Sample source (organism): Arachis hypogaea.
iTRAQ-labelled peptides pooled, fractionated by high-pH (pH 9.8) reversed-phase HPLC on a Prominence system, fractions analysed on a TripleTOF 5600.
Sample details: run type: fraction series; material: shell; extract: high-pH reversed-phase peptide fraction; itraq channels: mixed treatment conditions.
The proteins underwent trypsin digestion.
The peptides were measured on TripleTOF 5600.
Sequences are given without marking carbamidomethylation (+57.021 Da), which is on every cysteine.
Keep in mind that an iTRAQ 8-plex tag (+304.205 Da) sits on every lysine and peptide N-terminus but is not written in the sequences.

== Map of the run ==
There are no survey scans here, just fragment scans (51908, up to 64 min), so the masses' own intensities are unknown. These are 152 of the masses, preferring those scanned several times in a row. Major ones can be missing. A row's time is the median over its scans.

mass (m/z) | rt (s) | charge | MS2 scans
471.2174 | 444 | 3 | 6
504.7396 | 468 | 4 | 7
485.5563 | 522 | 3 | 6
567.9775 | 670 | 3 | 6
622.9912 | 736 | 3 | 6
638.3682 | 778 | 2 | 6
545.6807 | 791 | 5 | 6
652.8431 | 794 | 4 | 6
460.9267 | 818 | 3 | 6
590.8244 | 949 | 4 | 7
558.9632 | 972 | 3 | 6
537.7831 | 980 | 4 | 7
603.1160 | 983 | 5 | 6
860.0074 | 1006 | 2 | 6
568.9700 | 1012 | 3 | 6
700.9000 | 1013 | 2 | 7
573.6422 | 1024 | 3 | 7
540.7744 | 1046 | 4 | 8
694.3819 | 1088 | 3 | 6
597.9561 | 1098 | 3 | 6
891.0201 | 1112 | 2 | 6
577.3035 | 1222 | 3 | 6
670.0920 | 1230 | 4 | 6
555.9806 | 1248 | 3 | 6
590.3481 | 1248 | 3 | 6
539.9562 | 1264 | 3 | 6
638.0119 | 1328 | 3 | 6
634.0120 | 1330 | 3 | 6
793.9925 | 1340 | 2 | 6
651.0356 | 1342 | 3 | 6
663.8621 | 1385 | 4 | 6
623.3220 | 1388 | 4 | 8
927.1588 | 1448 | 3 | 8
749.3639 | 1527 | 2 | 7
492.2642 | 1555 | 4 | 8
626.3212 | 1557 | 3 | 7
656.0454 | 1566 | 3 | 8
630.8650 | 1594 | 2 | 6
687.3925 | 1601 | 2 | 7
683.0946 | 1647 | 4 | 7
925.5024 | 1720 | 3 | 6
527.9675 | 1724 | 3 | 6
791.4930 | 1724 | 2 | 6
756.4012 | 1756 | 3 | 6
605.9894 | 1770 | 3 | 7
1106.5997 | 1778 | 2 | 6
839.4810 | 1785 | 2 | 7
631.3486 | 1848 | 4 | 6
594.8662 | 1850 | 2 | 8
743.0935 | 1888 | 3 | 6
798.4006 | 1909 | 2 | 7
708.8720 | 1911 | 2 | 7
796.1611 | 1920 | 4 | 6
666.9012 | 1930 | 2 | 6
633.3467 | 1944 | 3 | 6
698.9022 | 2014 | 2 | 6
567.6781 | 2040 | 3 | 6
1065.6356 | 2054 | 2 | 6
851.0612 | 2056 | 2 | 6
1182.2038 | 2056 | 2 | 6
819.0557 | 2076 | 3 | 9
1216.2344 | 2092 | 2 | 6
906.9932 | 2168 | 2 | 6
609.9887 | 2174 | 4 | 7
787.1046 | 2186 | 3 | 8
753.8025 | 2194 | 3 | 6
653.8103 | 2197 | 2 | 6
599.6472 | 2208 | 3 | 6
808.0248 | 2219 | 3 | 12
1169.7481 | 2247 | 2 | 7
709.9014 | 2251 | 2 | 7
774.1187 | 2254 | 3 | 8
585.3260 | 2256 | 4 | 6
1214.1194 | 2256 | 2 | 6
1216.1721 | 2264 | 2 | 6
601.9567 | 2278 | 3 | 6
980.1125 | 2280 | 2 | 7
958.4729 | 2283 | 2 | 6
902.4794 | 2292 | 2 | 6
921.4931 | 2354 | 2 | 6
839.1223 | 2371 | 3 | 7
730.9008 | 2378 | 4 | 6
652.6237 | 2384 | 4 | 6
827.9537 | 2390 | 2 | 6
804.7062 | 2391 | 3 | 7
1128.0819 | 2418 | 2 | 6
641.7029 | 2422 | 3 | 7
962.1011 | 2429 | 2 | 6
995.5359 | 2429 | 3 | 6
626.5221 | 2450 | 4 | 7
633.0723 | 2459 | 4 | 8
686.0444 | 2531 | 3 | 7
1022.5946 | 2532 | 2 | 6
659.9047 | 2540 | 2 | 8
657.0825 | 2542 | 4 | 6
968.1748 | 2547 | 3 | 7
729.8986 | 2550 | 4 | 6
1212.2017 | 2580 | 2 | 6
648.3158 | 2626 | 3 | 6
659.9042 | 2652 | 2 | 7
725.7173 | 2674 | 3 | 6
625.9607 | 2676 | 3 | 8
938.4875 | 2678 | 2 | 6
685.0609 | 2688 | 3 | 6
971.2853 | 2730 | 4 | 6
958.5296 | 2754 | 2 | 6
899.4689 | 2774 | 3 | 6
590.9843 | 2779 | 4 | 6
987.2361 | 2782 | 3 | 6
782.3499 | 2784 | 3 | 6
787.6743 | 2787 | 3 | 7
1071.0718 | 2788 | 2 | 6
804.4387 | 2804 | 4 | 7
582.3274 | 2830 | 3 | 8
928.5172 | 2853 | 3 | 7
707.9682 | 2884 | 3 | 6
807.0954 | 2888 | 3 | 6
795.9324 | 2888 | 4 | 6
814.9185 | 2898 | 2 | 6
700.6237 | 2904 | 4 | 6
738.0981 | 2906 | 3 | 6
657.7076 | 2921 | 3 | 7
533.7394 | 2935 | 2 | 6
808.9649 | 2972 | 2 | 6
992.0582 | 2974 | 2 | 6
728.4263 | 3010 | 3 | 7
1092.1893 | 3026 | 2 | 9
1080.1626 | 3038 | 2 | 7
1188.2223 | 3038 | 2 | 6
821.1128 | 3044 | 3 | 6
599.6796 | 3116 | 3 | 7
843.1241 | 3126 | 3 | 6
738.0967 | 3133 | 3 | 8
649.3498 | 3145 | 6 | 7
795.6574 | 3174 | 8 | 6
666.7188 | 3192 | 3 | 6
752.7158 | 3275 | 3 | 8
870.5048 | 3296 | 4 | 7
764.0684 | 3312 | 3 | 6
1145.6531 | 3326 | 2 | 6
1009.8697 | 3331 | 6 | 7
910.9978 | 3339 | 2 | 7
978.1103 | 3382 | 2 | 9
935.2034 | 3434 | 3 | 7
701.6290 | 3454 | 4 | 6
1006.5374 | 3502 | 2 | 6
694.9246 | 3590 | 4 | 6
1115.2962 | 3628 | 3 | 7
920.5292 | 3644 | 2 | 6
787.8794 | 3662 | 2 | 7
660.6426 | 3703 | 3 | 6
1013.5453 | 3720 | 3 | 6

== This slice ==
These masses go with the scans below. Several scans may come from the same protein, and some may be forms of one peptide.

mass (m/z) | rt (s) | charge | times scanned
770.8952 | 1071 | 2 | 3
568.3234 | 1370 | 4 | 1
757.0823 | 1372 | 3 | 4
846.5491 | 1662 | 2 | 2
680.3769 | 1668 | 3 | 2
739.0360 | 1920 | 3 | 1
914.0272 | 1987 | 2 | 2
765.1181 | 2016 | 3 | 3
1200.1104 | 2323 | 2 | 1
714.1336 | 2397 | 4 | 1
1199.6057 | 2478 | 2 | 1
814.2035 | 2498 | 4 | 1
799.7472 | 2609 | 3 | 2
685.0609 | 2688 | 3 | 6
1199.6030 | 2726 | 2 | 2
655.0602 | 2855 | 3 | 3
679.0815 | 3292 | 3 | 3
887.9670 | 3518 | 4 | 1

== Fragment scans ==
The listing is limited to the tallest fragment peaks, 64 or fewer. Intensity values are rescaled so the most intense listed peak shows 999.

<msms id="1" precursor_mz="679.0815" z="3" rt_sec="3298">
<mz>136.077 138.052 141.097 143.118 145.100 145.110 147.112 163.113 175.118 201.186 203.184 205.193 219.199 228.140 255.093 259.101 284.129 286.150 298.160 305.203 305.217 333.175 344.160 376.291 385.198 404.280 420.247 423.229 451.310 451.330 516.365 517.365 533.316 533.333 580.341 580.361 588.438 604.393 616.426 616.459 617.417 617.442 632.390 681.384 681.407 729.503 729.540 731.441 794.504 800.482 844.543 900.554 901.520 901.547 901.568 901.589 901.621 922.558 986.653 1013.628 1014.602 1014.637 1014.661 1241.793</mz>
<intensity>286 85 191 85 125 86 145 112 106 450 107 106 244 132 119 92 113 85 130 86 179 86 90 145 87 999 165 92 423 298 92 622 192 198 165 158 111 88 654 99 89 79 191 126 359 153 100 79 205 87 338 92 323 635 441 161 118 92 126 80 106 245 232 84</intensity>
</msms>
Proposed peptide: VLVLDGIVQLTEK
Est. probability: 0.99
Interpreted peaks: 376.291 (a1), 404.280 (b1), 451.310 (y1), 517.365 (b2), 580.361 (y2), 588.438 (a3), 616.426 (b3), 681.407 (y3), 729.503 (b4), 794.504 (y4), 844.543 (b5), 901.568 (b6), 922.558 (y5), 986.653 (a7), 1014.661 (b7), 1241.793 (b9)

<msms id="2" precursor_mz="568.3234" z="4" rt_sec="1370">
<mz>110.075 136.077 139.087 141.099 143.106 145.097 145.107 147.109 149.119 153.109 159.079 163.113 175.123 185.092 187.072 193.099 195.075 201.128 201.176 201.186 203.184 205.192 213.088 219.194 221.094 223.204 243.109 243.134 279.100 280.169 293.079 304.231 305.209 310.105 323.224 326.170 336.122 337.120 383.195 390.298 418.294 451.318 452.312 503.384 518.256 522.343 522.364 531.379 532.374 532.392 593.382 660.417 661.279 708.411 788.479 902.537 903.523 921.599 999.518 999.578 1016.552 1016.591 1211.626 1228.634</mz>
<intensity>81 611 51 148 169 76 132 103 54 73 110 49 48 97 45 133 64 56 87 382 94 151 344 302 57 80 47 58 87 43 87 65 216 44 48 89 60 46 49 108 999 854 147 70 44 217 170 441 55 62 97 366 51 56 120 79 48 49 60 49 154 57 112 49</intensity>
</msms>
Proposed peptide: LLEQDNPDLGYDAAK
Est. probability: 0.99
Interpreted peaks: 136.077 (imm(Y)), 185.092 (PD-CO internal), 187.072 (DA internal), 213.088 (PD internal), 221.094 (GY internal), 243.134 (LE internal), 305.209 (tag ion), 326.170 (PDL internal), 390.298 (a1), 418.294 (b1), 451.318 (y1), 503.384 (a2), 522.364 (y2), 531.379 (b2), 593.382 (y3), 660.417 (b3), 661.279 (PDLGYD internal), 708.411 (y4), 788.479 (b4), 903.523 (b5), 1211.626 (b8-H2O)

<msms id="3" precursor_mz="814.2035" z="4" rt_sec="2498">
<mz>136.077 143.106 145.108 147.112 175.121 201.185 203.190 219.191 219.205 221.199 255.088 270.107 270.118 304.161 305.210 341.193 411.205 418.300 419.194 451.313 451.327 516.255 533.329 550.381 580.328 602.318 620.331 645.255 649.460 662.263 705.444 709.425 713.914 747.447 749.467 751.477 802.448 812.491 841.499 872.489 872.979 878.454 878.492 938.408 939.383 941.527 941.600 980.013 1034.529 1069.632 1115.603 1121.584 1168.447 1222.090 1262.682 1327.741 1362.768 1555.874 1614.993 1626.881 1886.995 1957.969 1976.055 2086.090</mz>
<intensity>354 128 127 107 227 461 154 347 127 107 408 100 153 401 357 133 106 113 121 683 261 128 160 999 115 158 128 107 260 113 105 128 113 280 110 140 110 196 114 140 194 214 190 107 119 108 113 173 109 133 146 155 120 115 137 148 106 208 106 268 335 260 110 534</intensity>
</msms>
Proposed peptide: FQEEGKVEAEMAQVGAEYVVK
Est. probability: 0.99
Interpreted peaks: 136.077 (imm(Y)), 451.313 (y1), 550.381 (y2), 580.328 (b2), 649.460 (y3), 713.914 (b7^2), 1034.529 (b13-H2O^2), 1069.632 (y7), 1121.584 (b15^2), 1327.741 (b6), 1555.874 (b8), 1626.881 (b9), 1886.995 (b11), 2086.090 (b13)

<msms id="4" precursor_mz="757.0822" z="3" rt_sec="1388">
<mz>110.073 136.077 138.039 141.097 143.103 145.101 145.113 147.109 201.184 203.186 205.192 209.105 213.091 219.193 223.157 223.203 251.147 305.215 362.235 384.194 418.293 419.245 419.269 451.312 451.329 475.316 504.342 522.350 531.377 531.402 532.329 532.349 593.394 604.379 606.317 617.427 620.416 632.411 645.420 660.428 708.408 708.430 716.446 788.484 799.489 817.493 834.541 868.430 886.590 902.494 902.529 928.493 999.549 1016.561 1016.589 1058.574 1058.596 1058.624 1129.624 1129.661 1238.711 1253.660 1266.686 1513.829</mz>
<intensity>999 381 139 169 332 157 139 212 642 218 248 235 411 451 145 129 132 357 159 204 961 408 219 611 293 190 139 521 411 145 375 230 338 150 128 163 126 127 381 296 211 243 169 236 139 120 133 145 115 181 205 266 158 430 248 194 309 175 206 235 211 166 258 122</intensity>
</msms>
Proposed peptide: LLEQNNPDLGYDAAK
Est. probability: 0.99
Interpreted peaks: 136.077 (imm(Y)), 418.293 (b1), 451.312 (y1), 504.342 (y2-H2O), 522.350 (y2), 531.377 (b2), 593.394 (y3), 660.428 (b3), 708.430 (y4), 788.484 (b4), 902.529 (b5), 928.493 (y6), 999.549 (b6-NH3), 1016.561 (b6), 1253.660 (y9)

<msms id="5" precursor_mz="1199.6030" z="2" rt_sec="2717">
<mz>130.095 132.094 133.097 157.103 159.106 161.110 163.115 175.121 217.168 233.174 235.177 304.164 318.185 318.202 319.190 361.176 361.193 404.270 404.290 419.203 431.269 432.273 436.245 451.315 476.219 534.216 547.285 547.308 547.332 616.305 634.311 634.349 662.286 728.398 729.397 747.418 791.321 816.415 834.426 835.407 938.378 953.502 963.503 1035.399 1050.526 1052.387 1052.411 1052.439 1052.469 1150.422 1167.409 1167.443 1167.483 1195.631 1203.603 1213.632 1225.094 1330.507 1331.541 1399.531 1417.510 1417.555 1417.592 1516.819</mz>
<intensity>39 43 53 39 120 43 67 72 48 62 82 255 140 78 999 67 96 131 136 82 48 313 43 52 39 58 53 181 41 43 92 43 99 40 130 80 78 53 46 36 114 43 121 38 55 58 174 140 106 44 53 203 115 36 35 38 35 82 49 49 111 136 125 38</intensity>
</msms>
Proposed peptide: MISTSEEIAQVGTISAN[Deamidated]GER
Est. probability: 0.75
Other contenders: anything else [0.25]
Interpreted peaks: 175.121 (y1), 304.164 (y2), 361.193 (y3), 476.219 (y4), 953.502 (b6), 1195.631 (b8), 1203.603 (y12)

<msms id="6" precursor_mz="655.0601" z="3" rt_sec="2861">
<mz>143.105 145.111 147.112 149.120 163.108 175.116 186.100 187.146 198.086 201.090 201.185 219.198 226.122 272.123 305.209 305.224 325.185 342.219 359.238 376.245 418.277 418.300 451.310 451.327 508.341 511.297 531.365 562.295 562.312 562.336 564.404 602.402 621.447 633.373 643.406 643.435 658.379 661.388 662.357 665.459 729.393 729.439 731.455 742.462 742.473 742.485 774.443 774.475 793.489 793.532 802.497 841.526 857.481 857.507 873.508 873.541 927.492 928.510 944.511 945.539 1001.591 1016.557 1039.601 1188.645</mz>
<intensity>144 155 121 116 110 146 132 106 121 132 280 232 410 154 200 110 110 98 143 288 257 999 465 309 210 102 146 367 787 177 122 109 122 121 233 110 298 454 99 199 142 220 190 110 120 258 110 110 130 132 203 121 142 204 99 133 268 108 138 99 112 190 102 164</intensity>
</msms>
Proposed peptide: LPQVVSEIGATIK
Est. probability: 0.99
Interpreted peaks: 418.300 (b1), 451.327 (y1), 564.404 (y2), 643.406 (b3), 665.459 (y3), 742.473 (b4), 1039.601 (b7-H2O)

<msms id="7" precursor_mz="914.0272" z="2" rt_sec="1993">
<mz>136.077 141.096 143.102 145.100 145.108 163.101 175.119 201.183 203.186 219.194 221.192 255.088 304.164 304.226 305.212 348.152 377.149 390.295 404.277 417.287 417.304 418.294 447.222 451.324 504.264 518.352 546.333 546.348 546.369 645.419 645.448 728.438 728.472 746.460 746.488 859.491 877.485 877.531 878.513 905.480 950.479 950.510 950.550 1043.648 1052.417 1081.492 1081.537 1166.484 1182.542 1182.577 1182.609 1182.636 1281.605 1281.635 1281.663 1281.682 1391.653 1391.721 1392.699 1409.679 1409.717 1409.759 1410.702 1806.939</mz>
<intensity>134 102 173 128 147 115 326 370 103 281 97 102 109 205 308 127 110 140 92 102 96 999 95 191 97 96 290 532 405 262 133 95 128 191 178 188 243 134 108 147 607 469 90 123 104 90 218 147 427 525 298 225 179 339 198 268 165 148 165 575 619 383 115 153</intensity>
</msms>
Proposed peptide: LQVTMPSYVSLER
Est. probability: 0.99
Interpreted peaks: 136.077 (imm(Y)), 175.119 (y1), 304.164 (y2), 305.212 (tag ion), 348.152 (PSY internal), 390.295 (a1), 418.294 (b1), 447.222 (PSYV internal), 518.352 (a2), 546.348 (b2), 645.419 (b3), 728.472 (b4-H2O), 746.460 (b4), 859.491 (b5-H2O), 905.480 (p-NH3^2), 950.479 (y8), 1081.537 (y9), 1182.577 (y10), 1281.663 (y11), 1391.721 (y12-H2O), 1392.699 (y12-NH3), 1409.717 (y12)

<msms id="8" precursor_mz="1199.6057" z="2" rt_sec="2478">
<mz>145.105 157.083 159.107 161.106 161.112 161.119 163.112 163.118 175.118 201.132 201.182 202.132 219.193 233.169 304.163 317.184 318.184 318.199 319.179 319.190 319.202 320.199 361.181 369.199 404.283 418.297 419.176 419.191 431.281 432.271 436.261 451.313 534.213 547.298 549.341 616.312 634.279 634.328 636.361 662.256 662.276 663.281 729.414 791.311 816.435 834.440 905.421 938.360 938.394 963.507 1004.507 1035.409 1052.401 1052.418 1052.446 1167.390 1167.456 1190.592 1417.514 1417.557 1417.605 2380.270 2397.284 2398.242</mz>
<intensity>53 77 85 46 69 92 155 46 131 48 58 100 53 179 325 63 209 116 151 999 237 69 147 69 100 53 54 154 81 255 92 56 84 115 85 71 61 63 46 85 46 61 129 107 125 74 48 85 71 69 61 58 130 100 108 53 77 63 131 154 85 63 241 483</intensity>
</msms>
Proposed peptide: MISTSEEIAQVGTISAN[Deamidated]GER
Est. probability: 0.85
Other contenders: anything else [0.15]
Interpreted peaks: 175.118 (y1), 304.163 (y2), 361.181 (y3), 436.261 (b1), 549.341 (b2), 634.279 (y6), 636.361 (b3), 905.421 (y9), 1004.507 (y10), 1190.592 (p-H2O^2)

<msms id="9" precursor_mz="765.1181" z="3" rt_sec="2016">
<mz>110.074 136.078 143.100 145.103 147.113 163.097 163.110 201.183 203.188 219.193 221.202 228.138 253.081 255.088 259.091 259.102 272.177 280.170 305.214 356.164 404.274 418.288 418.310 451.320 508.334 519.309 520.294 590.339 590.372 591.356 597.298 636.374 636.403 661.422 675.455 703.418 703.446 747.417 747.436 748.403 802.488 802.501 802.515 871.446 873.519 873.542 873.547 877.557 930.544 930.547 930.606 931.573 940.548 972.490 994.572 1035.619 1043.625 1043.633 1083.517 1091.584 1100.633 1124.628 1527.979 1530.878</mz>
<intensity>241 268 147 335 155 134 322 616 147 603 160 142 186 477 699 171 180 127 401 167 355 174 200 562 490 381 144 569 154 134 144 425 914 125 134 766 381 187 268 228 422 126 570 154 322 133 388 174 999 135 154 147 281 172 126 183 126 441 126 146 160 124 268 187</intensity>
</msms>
Proposed peptide: VDALVAGIGTGGTIQGAGK
Est. probability: 0.99
Interpreted peaks: 305.214 (tag ion), 404.274 (b1), 451.320 (y1), 508.334 (y2), 519.309 (b2), 590.339 (b3), 636.403 (y4), 703.418 (b4), 747.436 (y5-NH3), 802.501 (b5), 873.542 (b6), 877.557 (y6), 930.547 (b7), 1035.619 (y8), 1043.633 (b8)

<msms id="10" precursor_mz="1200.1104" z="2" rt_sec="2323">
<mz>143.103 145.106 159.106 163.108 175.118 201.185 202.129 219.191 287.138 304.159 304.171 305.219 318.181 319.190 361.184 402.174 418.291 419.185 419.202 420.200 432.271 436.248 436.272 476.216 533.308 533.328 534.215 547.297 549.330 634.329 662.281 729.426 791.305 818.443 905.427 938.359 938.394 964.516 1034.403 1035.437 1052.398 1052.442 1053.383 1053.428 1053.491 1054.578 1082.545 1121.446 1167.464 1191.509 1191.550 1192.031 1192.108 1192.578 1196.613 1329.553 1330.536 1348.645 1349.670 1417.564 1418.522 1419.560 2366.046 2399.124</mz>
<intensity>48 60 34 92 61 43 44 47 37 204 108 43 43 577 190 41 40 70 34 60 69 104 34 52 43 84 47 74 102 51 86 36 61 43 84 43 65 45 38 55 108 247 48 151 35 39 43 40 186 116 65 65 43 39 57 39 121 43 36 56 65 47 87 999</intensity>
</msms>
Proposed peptide: MISTSEEIAQVGTISAN[Deamidated]GER with an M+1 precursor
Est. probability: 0.55
Other contenders: anything else [0.45]
Interpreted peaks: 175.118 (y1), 287.138 (y2-NH3), 304.159 (y2), 361.184 (y3), 436.248 (b1), 476.216 (y4), 549.330 (b2), 905.427 (y9), 1082.545 (b7)

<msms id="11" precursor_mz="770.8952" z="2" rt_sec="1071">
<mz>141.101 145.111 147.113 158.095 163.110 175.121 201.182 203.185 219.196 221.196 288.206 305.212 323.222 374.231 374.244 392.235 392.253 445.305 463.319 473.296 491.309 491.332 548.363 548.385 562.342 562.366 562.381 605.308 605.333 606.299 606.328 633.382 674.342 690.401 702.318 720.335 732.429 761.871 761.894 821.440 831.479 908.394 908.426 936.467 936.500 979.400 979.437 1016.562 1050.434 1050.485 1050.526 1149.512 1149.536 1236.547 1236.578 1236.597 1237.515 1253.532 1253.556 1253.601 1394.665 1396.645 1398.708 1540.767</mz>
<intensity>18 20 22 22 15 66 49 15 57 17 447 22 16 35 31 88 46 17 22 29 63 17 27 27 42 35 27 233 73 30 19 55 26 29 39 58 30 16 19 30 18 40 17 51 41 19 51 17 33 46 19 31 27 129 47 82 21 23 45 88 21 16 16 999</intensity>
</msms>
Proposed peptide: SVAAGMN[Deamidated]AMDLR
Est. probability: 0.99
Interpreted peaks: 158.095 (y1-NH3), 175.121 (y1), 288.206 (y2), 305.212 (tag ion), 463.319 (a2), 473.296 (b2-H2O), 491.309 (b2), 562.342 (b3), 605.308 (y5), 633.382 (b4), 690.401 (b5), 702.318 (y6-H2O), 720.335 (y6), 761.894 (p-H2O^2), 821.440 (b6), 908.394 (y8), 936.467 (b7), 979.437 (y9), 1050.485 (y10), 1149.536 (y11), 1236.547 (b10-NH3), 1253.601 (b10), 1540.767 (p)

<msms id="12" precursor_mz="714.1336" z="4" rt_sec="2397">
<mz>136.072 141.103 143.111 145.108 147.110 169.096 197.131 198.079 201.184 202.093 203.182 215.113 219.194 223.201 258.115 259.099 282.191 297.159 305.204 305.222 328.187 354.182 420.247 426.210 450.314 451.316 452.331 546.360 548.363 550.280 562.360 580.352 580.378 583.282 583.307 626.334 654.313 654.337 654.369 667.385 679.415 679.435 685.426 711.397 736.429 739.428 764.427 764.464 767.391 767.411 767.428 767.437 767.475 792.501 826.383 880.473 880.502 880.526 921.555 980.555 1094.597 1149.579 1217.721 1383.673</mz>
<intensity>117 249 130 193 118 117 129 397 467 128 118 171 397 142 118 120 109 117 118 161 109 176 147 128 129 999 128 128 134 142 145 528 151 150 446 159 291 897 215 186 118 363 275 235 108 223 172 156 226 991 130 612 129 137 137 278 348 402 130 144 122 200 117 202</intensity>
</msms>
Proposed peptide: YDAIIVDSSDPVGPAQELVEK
Est. probability: 0.99
Interpreted peaks: 328.187 (IVD internal), 451.316 (y1), 562.360 (y2-H2O), 580.352 (y2), 583.307 (b2), 626.334 (a3), 654.337 (b3), 679.435 (y3), 739.428 (a4), 767.428 (b4), 792.501 (y4), 880.473 (y14^2), 880.502 (b5), 921.555 (y5), 1094.597 (b7), 1217.721 (y8), 1383.673 (b10)

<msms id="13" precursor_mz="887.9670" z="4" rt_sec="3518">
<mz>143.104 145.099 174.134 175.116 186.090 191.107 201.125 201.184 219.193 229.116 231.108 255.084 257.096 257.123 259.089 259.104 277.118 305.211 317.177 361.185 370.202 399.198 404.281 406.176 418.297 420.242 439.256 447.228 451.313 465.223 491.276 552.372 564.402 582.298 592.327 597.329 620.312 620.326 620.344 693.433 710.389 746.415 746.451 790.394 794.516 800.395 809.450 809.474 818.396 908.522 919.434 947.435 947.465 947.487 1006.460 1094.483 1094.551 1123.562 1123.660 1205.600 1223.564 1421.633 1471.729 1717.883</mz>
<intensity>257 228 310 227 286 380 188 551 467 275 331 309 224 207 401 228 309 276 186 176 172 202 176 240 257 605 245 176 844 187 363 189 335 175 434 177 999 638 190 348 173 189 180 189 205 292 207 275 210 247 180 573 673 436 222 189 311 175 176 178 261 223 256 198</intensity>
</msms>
Proposed peptide: DAEPTEFEESIGQALFDLENTNTELK
Est. probability: 0.90
Interpreted peaks: 257.123 (GQA internal), 305.211 (tag ion), 420.242 (b1), 451.313 (y1), 491.276 (b2), 564.402 (y2), 592.327 (a3), 620.326 (b3), 693.433 (y3), 800.395 (b5-H2O), 908.522 (y5), 947.465 (b6), 1094.551 (b7), 1223.564 (b8), 1421.633 (b10-H2O)

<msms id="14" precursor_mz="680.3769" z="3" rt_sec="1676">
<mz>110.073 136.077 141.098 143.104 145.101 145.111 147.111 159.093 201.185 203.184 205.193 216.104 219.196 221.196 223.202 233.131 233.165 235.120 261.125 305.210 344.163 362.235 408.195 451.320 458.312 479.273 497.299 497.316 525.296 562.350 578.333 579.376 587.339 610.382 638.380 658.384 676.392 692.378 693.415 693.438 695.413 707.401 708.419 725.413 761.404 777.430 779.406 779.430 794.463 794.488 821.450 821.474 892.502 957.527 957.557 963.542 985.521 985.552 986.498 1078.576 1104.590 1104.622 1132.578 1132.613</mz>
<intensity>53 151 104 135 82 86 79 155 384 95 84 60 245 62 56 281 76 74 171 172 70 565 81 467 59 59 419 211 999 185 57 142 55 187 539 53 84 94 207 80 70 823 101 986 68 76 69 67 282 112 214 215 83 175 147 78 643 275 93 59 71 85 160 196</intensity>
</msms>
Proposed peptide: GYISPYFITNQK
Est. probability: 0.99
Interpreted peaks: 136.077 (imm(Y)), 261.125 (PY internal), 305.210 (tag ion), 362.235 (b1), 451.320 (y1), 497.299 (a2), 525.296 (b2), 562.350 (y2-NH3), 579.376 (y2), 610.382 (a3), 638.380 (b3), 676.392 (y3-NH3), 692.378 (y9-H2O^2), 693.415 (y3), 707.401 (b4-H2O), 725.413 (b4), 777.430 (y4-NH3), 794.463 (y4), 957.527 (a6), 985.521 (b6), 1132.613 (b7)

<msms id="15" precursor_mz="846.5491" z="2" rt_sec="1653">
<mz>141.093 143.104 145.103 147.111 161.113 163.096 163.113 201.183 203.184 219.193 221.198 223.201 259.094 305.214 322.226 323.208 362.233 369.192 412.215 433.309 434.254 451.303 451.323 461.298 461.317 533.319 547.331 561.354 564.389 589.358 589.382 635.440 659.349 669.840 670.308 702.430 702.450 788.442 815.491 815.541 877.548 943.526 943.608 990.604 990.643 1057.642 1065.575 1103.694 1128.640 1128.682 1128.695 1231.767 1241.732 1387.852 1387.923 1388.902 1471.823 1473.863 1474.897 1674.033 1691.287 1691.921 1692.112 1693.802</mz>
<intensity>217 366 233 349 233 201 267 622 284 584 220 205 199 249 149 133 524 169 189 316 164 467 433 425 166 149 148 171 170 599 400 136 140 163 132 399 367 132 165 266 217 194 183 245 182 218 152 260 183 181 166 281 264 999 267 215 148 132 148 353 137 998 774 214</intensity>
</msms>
Proposed peptide: GVQIIQNALK
Est. probability: 0.99
Interpreted peaks: 305.214 (tag ion), 362.233 (b1), 433.309 (a2), 451.323 (y1), 461.298 (b2), 589.358 (b3), 635.440 (y3), 702.450 (b4), 815.541 (b5), 877.548 (y5), 990.643 (y6), 1057.642 (b7), 1103.694 (y7), 1128.682 (b8), 1231.767 (y8), 1241.732 (b9)

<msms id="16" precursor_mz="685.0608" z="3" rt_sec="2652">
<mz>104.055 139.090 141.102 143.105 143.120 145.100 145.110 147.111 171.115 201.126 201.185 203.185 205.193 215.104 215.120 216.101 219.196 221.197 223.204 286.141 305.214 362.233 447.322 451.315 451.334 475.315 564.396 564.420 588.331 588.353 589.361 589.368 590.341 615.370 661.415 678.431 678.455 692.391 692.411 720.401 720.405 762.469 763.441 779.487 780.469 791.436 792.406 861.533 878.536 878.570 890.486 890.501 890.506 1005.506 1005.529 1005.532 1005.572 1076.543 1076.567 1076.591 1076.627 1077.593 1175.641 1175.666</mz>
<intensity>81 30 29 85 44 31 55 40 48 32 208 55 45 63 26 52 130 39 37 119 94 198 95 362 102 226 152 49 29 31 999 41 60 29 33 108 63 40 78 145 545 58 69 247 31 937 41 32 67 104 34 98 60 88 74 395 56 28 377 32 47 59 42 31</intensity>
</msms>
Proposed peptide: GINMAVDAVVTNLK
Est. probability: 0.99
Interpreted peaks: 104.055 (imm(M)), 215.104 (VD internal), 286.141 (AVD internal), 305.214 (tag ion), 362.233 (b1), 447.322 (a2), 451.315 (y1), 475.315 (b2), 564.396 (y2), 589.361 (b3), 661.415 (y3-NH3), 678.455 (y3), 720.401 (b4), 762.469 (y4-NH3), 763.441 (a5), 779.487 (y4), 791.436 (b5), 861.533 (y5-NH3), 878.570 (y5), 890.506 (b6), 1005.532 (b7), 1076.567 (b8), 1175.641 (b9)

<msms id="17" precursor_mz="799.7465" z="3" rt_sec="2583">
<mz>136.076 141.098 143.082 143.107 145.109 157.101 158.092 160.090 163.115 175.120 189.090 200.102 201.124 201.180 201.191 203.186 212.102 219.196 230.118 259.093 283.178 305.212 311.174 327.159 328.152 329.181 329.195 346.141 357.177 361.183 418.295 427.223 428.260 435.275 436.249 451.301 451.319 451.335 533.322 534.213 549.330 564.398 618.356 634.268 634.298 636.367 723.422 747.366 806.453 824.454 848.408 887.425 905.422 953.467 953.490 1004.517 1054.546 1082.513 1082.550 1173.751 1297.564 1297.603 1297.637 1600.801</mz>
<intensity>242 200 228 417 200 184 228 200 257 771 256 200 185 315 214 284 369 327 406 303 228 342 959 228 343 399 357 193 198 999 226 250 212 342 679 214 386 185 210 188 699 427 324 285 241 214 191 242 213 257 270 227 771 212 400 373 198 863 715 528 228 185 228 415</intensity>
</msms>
Relative to scan 8, this peptide measures about 0.98 Da lighter. Recurring here: scan 8's b2, b3, y1 and y3.
Proposed peptide: MISTSEEIAQVGTISANGER
Est. probability: 0.90
Interpreted peaks: 158.092 (y1-NH3), 175.120 (y1), 305.212 (tag ion), 361.183 (y3), 436.249 (b1), 549.330 (b2), 618.356 (b3-H2O), 636.367 (b3), 806.453 (b5-H2O), 824.454 (b5), 887.425 (y9-NH3), 953.490 (b6), 1082.550 (b7)

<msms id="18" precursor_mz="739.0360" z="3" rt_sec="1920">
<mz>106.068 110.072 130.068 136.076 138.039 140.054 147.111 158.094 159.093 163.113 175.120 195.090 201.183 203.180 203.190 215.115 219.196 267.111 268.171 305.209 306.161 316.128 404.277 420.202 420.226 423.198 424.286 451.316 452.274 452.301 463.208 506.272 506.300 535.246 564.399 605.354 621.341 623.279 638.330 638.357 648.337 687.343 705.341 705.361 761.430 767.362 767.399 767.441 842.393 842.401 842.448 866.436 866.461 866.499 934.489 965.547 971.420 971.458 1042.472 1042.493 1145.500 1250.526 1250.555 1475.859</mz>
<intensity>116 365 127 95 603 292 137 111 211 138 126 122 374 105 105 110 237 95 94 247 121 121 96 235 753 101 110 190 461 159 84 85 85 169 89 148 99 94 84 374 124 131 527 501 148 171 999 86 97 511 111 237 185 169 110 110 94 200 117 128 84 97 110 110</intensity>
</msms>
Proposed peptide: no confident match

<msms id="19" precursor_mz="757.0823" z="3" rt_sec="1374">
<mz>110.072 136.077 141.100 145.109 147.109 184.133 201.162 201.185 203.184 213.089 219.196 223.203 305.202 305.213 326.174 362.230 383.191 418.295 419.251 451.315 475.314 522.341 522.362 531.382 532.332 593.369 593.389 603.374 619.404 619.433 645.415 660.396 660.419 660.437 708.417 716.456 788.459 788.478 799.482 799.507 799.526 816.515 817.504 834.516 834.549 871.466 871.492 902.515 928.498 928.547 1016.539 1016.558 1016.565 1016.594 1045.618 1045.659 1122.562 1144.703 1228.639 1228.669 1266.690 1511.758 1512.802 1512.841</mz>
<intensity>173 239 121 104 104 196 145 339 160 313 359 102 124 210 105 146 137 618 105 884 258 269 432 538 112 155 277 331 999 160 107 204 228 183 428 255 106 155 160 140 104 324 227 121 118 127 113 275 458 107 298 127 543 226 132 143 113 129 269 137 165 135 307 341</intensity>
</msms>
Same precursor as scan 4 and at about the same time. The peaks in common include scan 4's b3, b4, b5, b6, y1, y3, y4 and y6.
Proposed peptide: LLEQNNPDLGYDAAK
Est. probability: 0.99
Interpreted peaks: 136.077 (imm(Y)), 305.213 (tag ion), 383.191 (PDLG internal), 418.295 (b1), 451.315 (y1), 531.382 (b2), 593.389 (y3), 660.419 (b3), 708.417 (y4), 788.478 (b4), 902.515 (b5), 928.498 (y6), 1016.565 (b6), 1228.639 (b8)

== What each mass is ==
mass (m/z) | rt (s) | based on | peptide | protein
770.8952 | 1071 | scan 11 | SVAAGMN[Deamidated]AMDLR | Chaperonin CPN60-2 (A0A444XRR8)
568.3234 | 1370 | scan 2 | LLEQDNPDLGYDAAK | Chaperonin CPN60-2 (A0A444XRR8)
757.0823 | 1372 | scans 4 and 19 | LLEQNNPDLGYDAAK | a variant or close relative of Chaperonin CPN60-2 (A0A444XRR8)
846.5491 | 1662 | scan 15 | GVQIIQNALK | Chaperonin CPN60-2 (A0A444XRR8)
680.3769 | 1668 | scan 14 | GYISPYFITNQK | Chaperonin CPN60-2 (A0A444XRR8)
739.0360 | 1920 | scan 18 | no label | -
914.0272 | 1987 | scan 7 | LQVTMPSYVSLER | Cysteine synthase (A0A444XM16)
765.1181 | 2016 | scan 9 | VDALVAGIGTGGTIQGAGK | Cysteine synthase (A0A444XM16)
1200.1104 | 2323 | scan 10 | MISTSEEIAQVGTISAN[Deamidated]GER with an M+1 precursor (uncertain) | Chaperonin CPN60-2 (A0A444XRR8), if the peptide is right
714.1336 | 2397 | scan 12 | YDAIIVDSSDPVGPAQELVEK | PABS domain-containing protein (A0A445CB10)
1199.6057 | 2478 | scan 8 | MISTSEEIAQVGTISAN[Deamidated]GER | Chaperonin CPN60-2 (A0A444XRR8)
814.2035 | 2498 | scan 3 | FQEEGKVEAEMAQVGAEYVVK | a variant or close relative of soluble epoxide hydrolase (A0A445CNE0)
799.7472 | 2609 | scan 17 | MISTSEEIAQVGTISANGER | Chaperonin CPN60-2 (A0A444XRR8)
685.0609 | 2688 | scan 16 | GINMAVDAVVTNLK | Chaperonin CPN60-2 (A0A444XRR8)
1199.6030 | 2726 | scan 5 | MISTSEEIAQVGTISAN[Deamidated]GER (uncertain) | Chaperonin CPN60-2 (A0A444XRR8), if the peptide is right
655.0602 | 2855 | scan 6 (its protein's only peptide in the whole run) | LPQVVSEIGATIK | Uncharacterized protein (A0A444YL17) (rests on one peptide)
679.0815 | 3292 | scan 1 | VLVLDGIVQLTEK | PABS domain-containing protein (A0A445CB10)
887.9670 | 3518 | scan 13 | DAEPTEFEESIGQALFDLENTNTELK | 40S ribosomal protein S7 (A0A444Z0F7)

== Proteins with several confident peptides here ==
- Scans 1 and 12: 2 peptides of PABS domain-containing protein (Ahy_A07g034027, A0A445CB10). These scans cover residues 108-120 and 230-250 of its 375 residues.
- Scans 2, 4, 8, 11, 14, 15, 16, 17 and 19: 7 peptides of Chaperonin CPN60-2 (Ahy_B09g098393, A0A444XRR8) or of its close relatives. Scans 5 and 10 may belong here too.
- Scans 7 and 9: 2 peptides of Cysteine synthase (Ahy_B09g096744, A0A444XM16). These scans cover residues 98-110 and 178-196 of its 326 residues.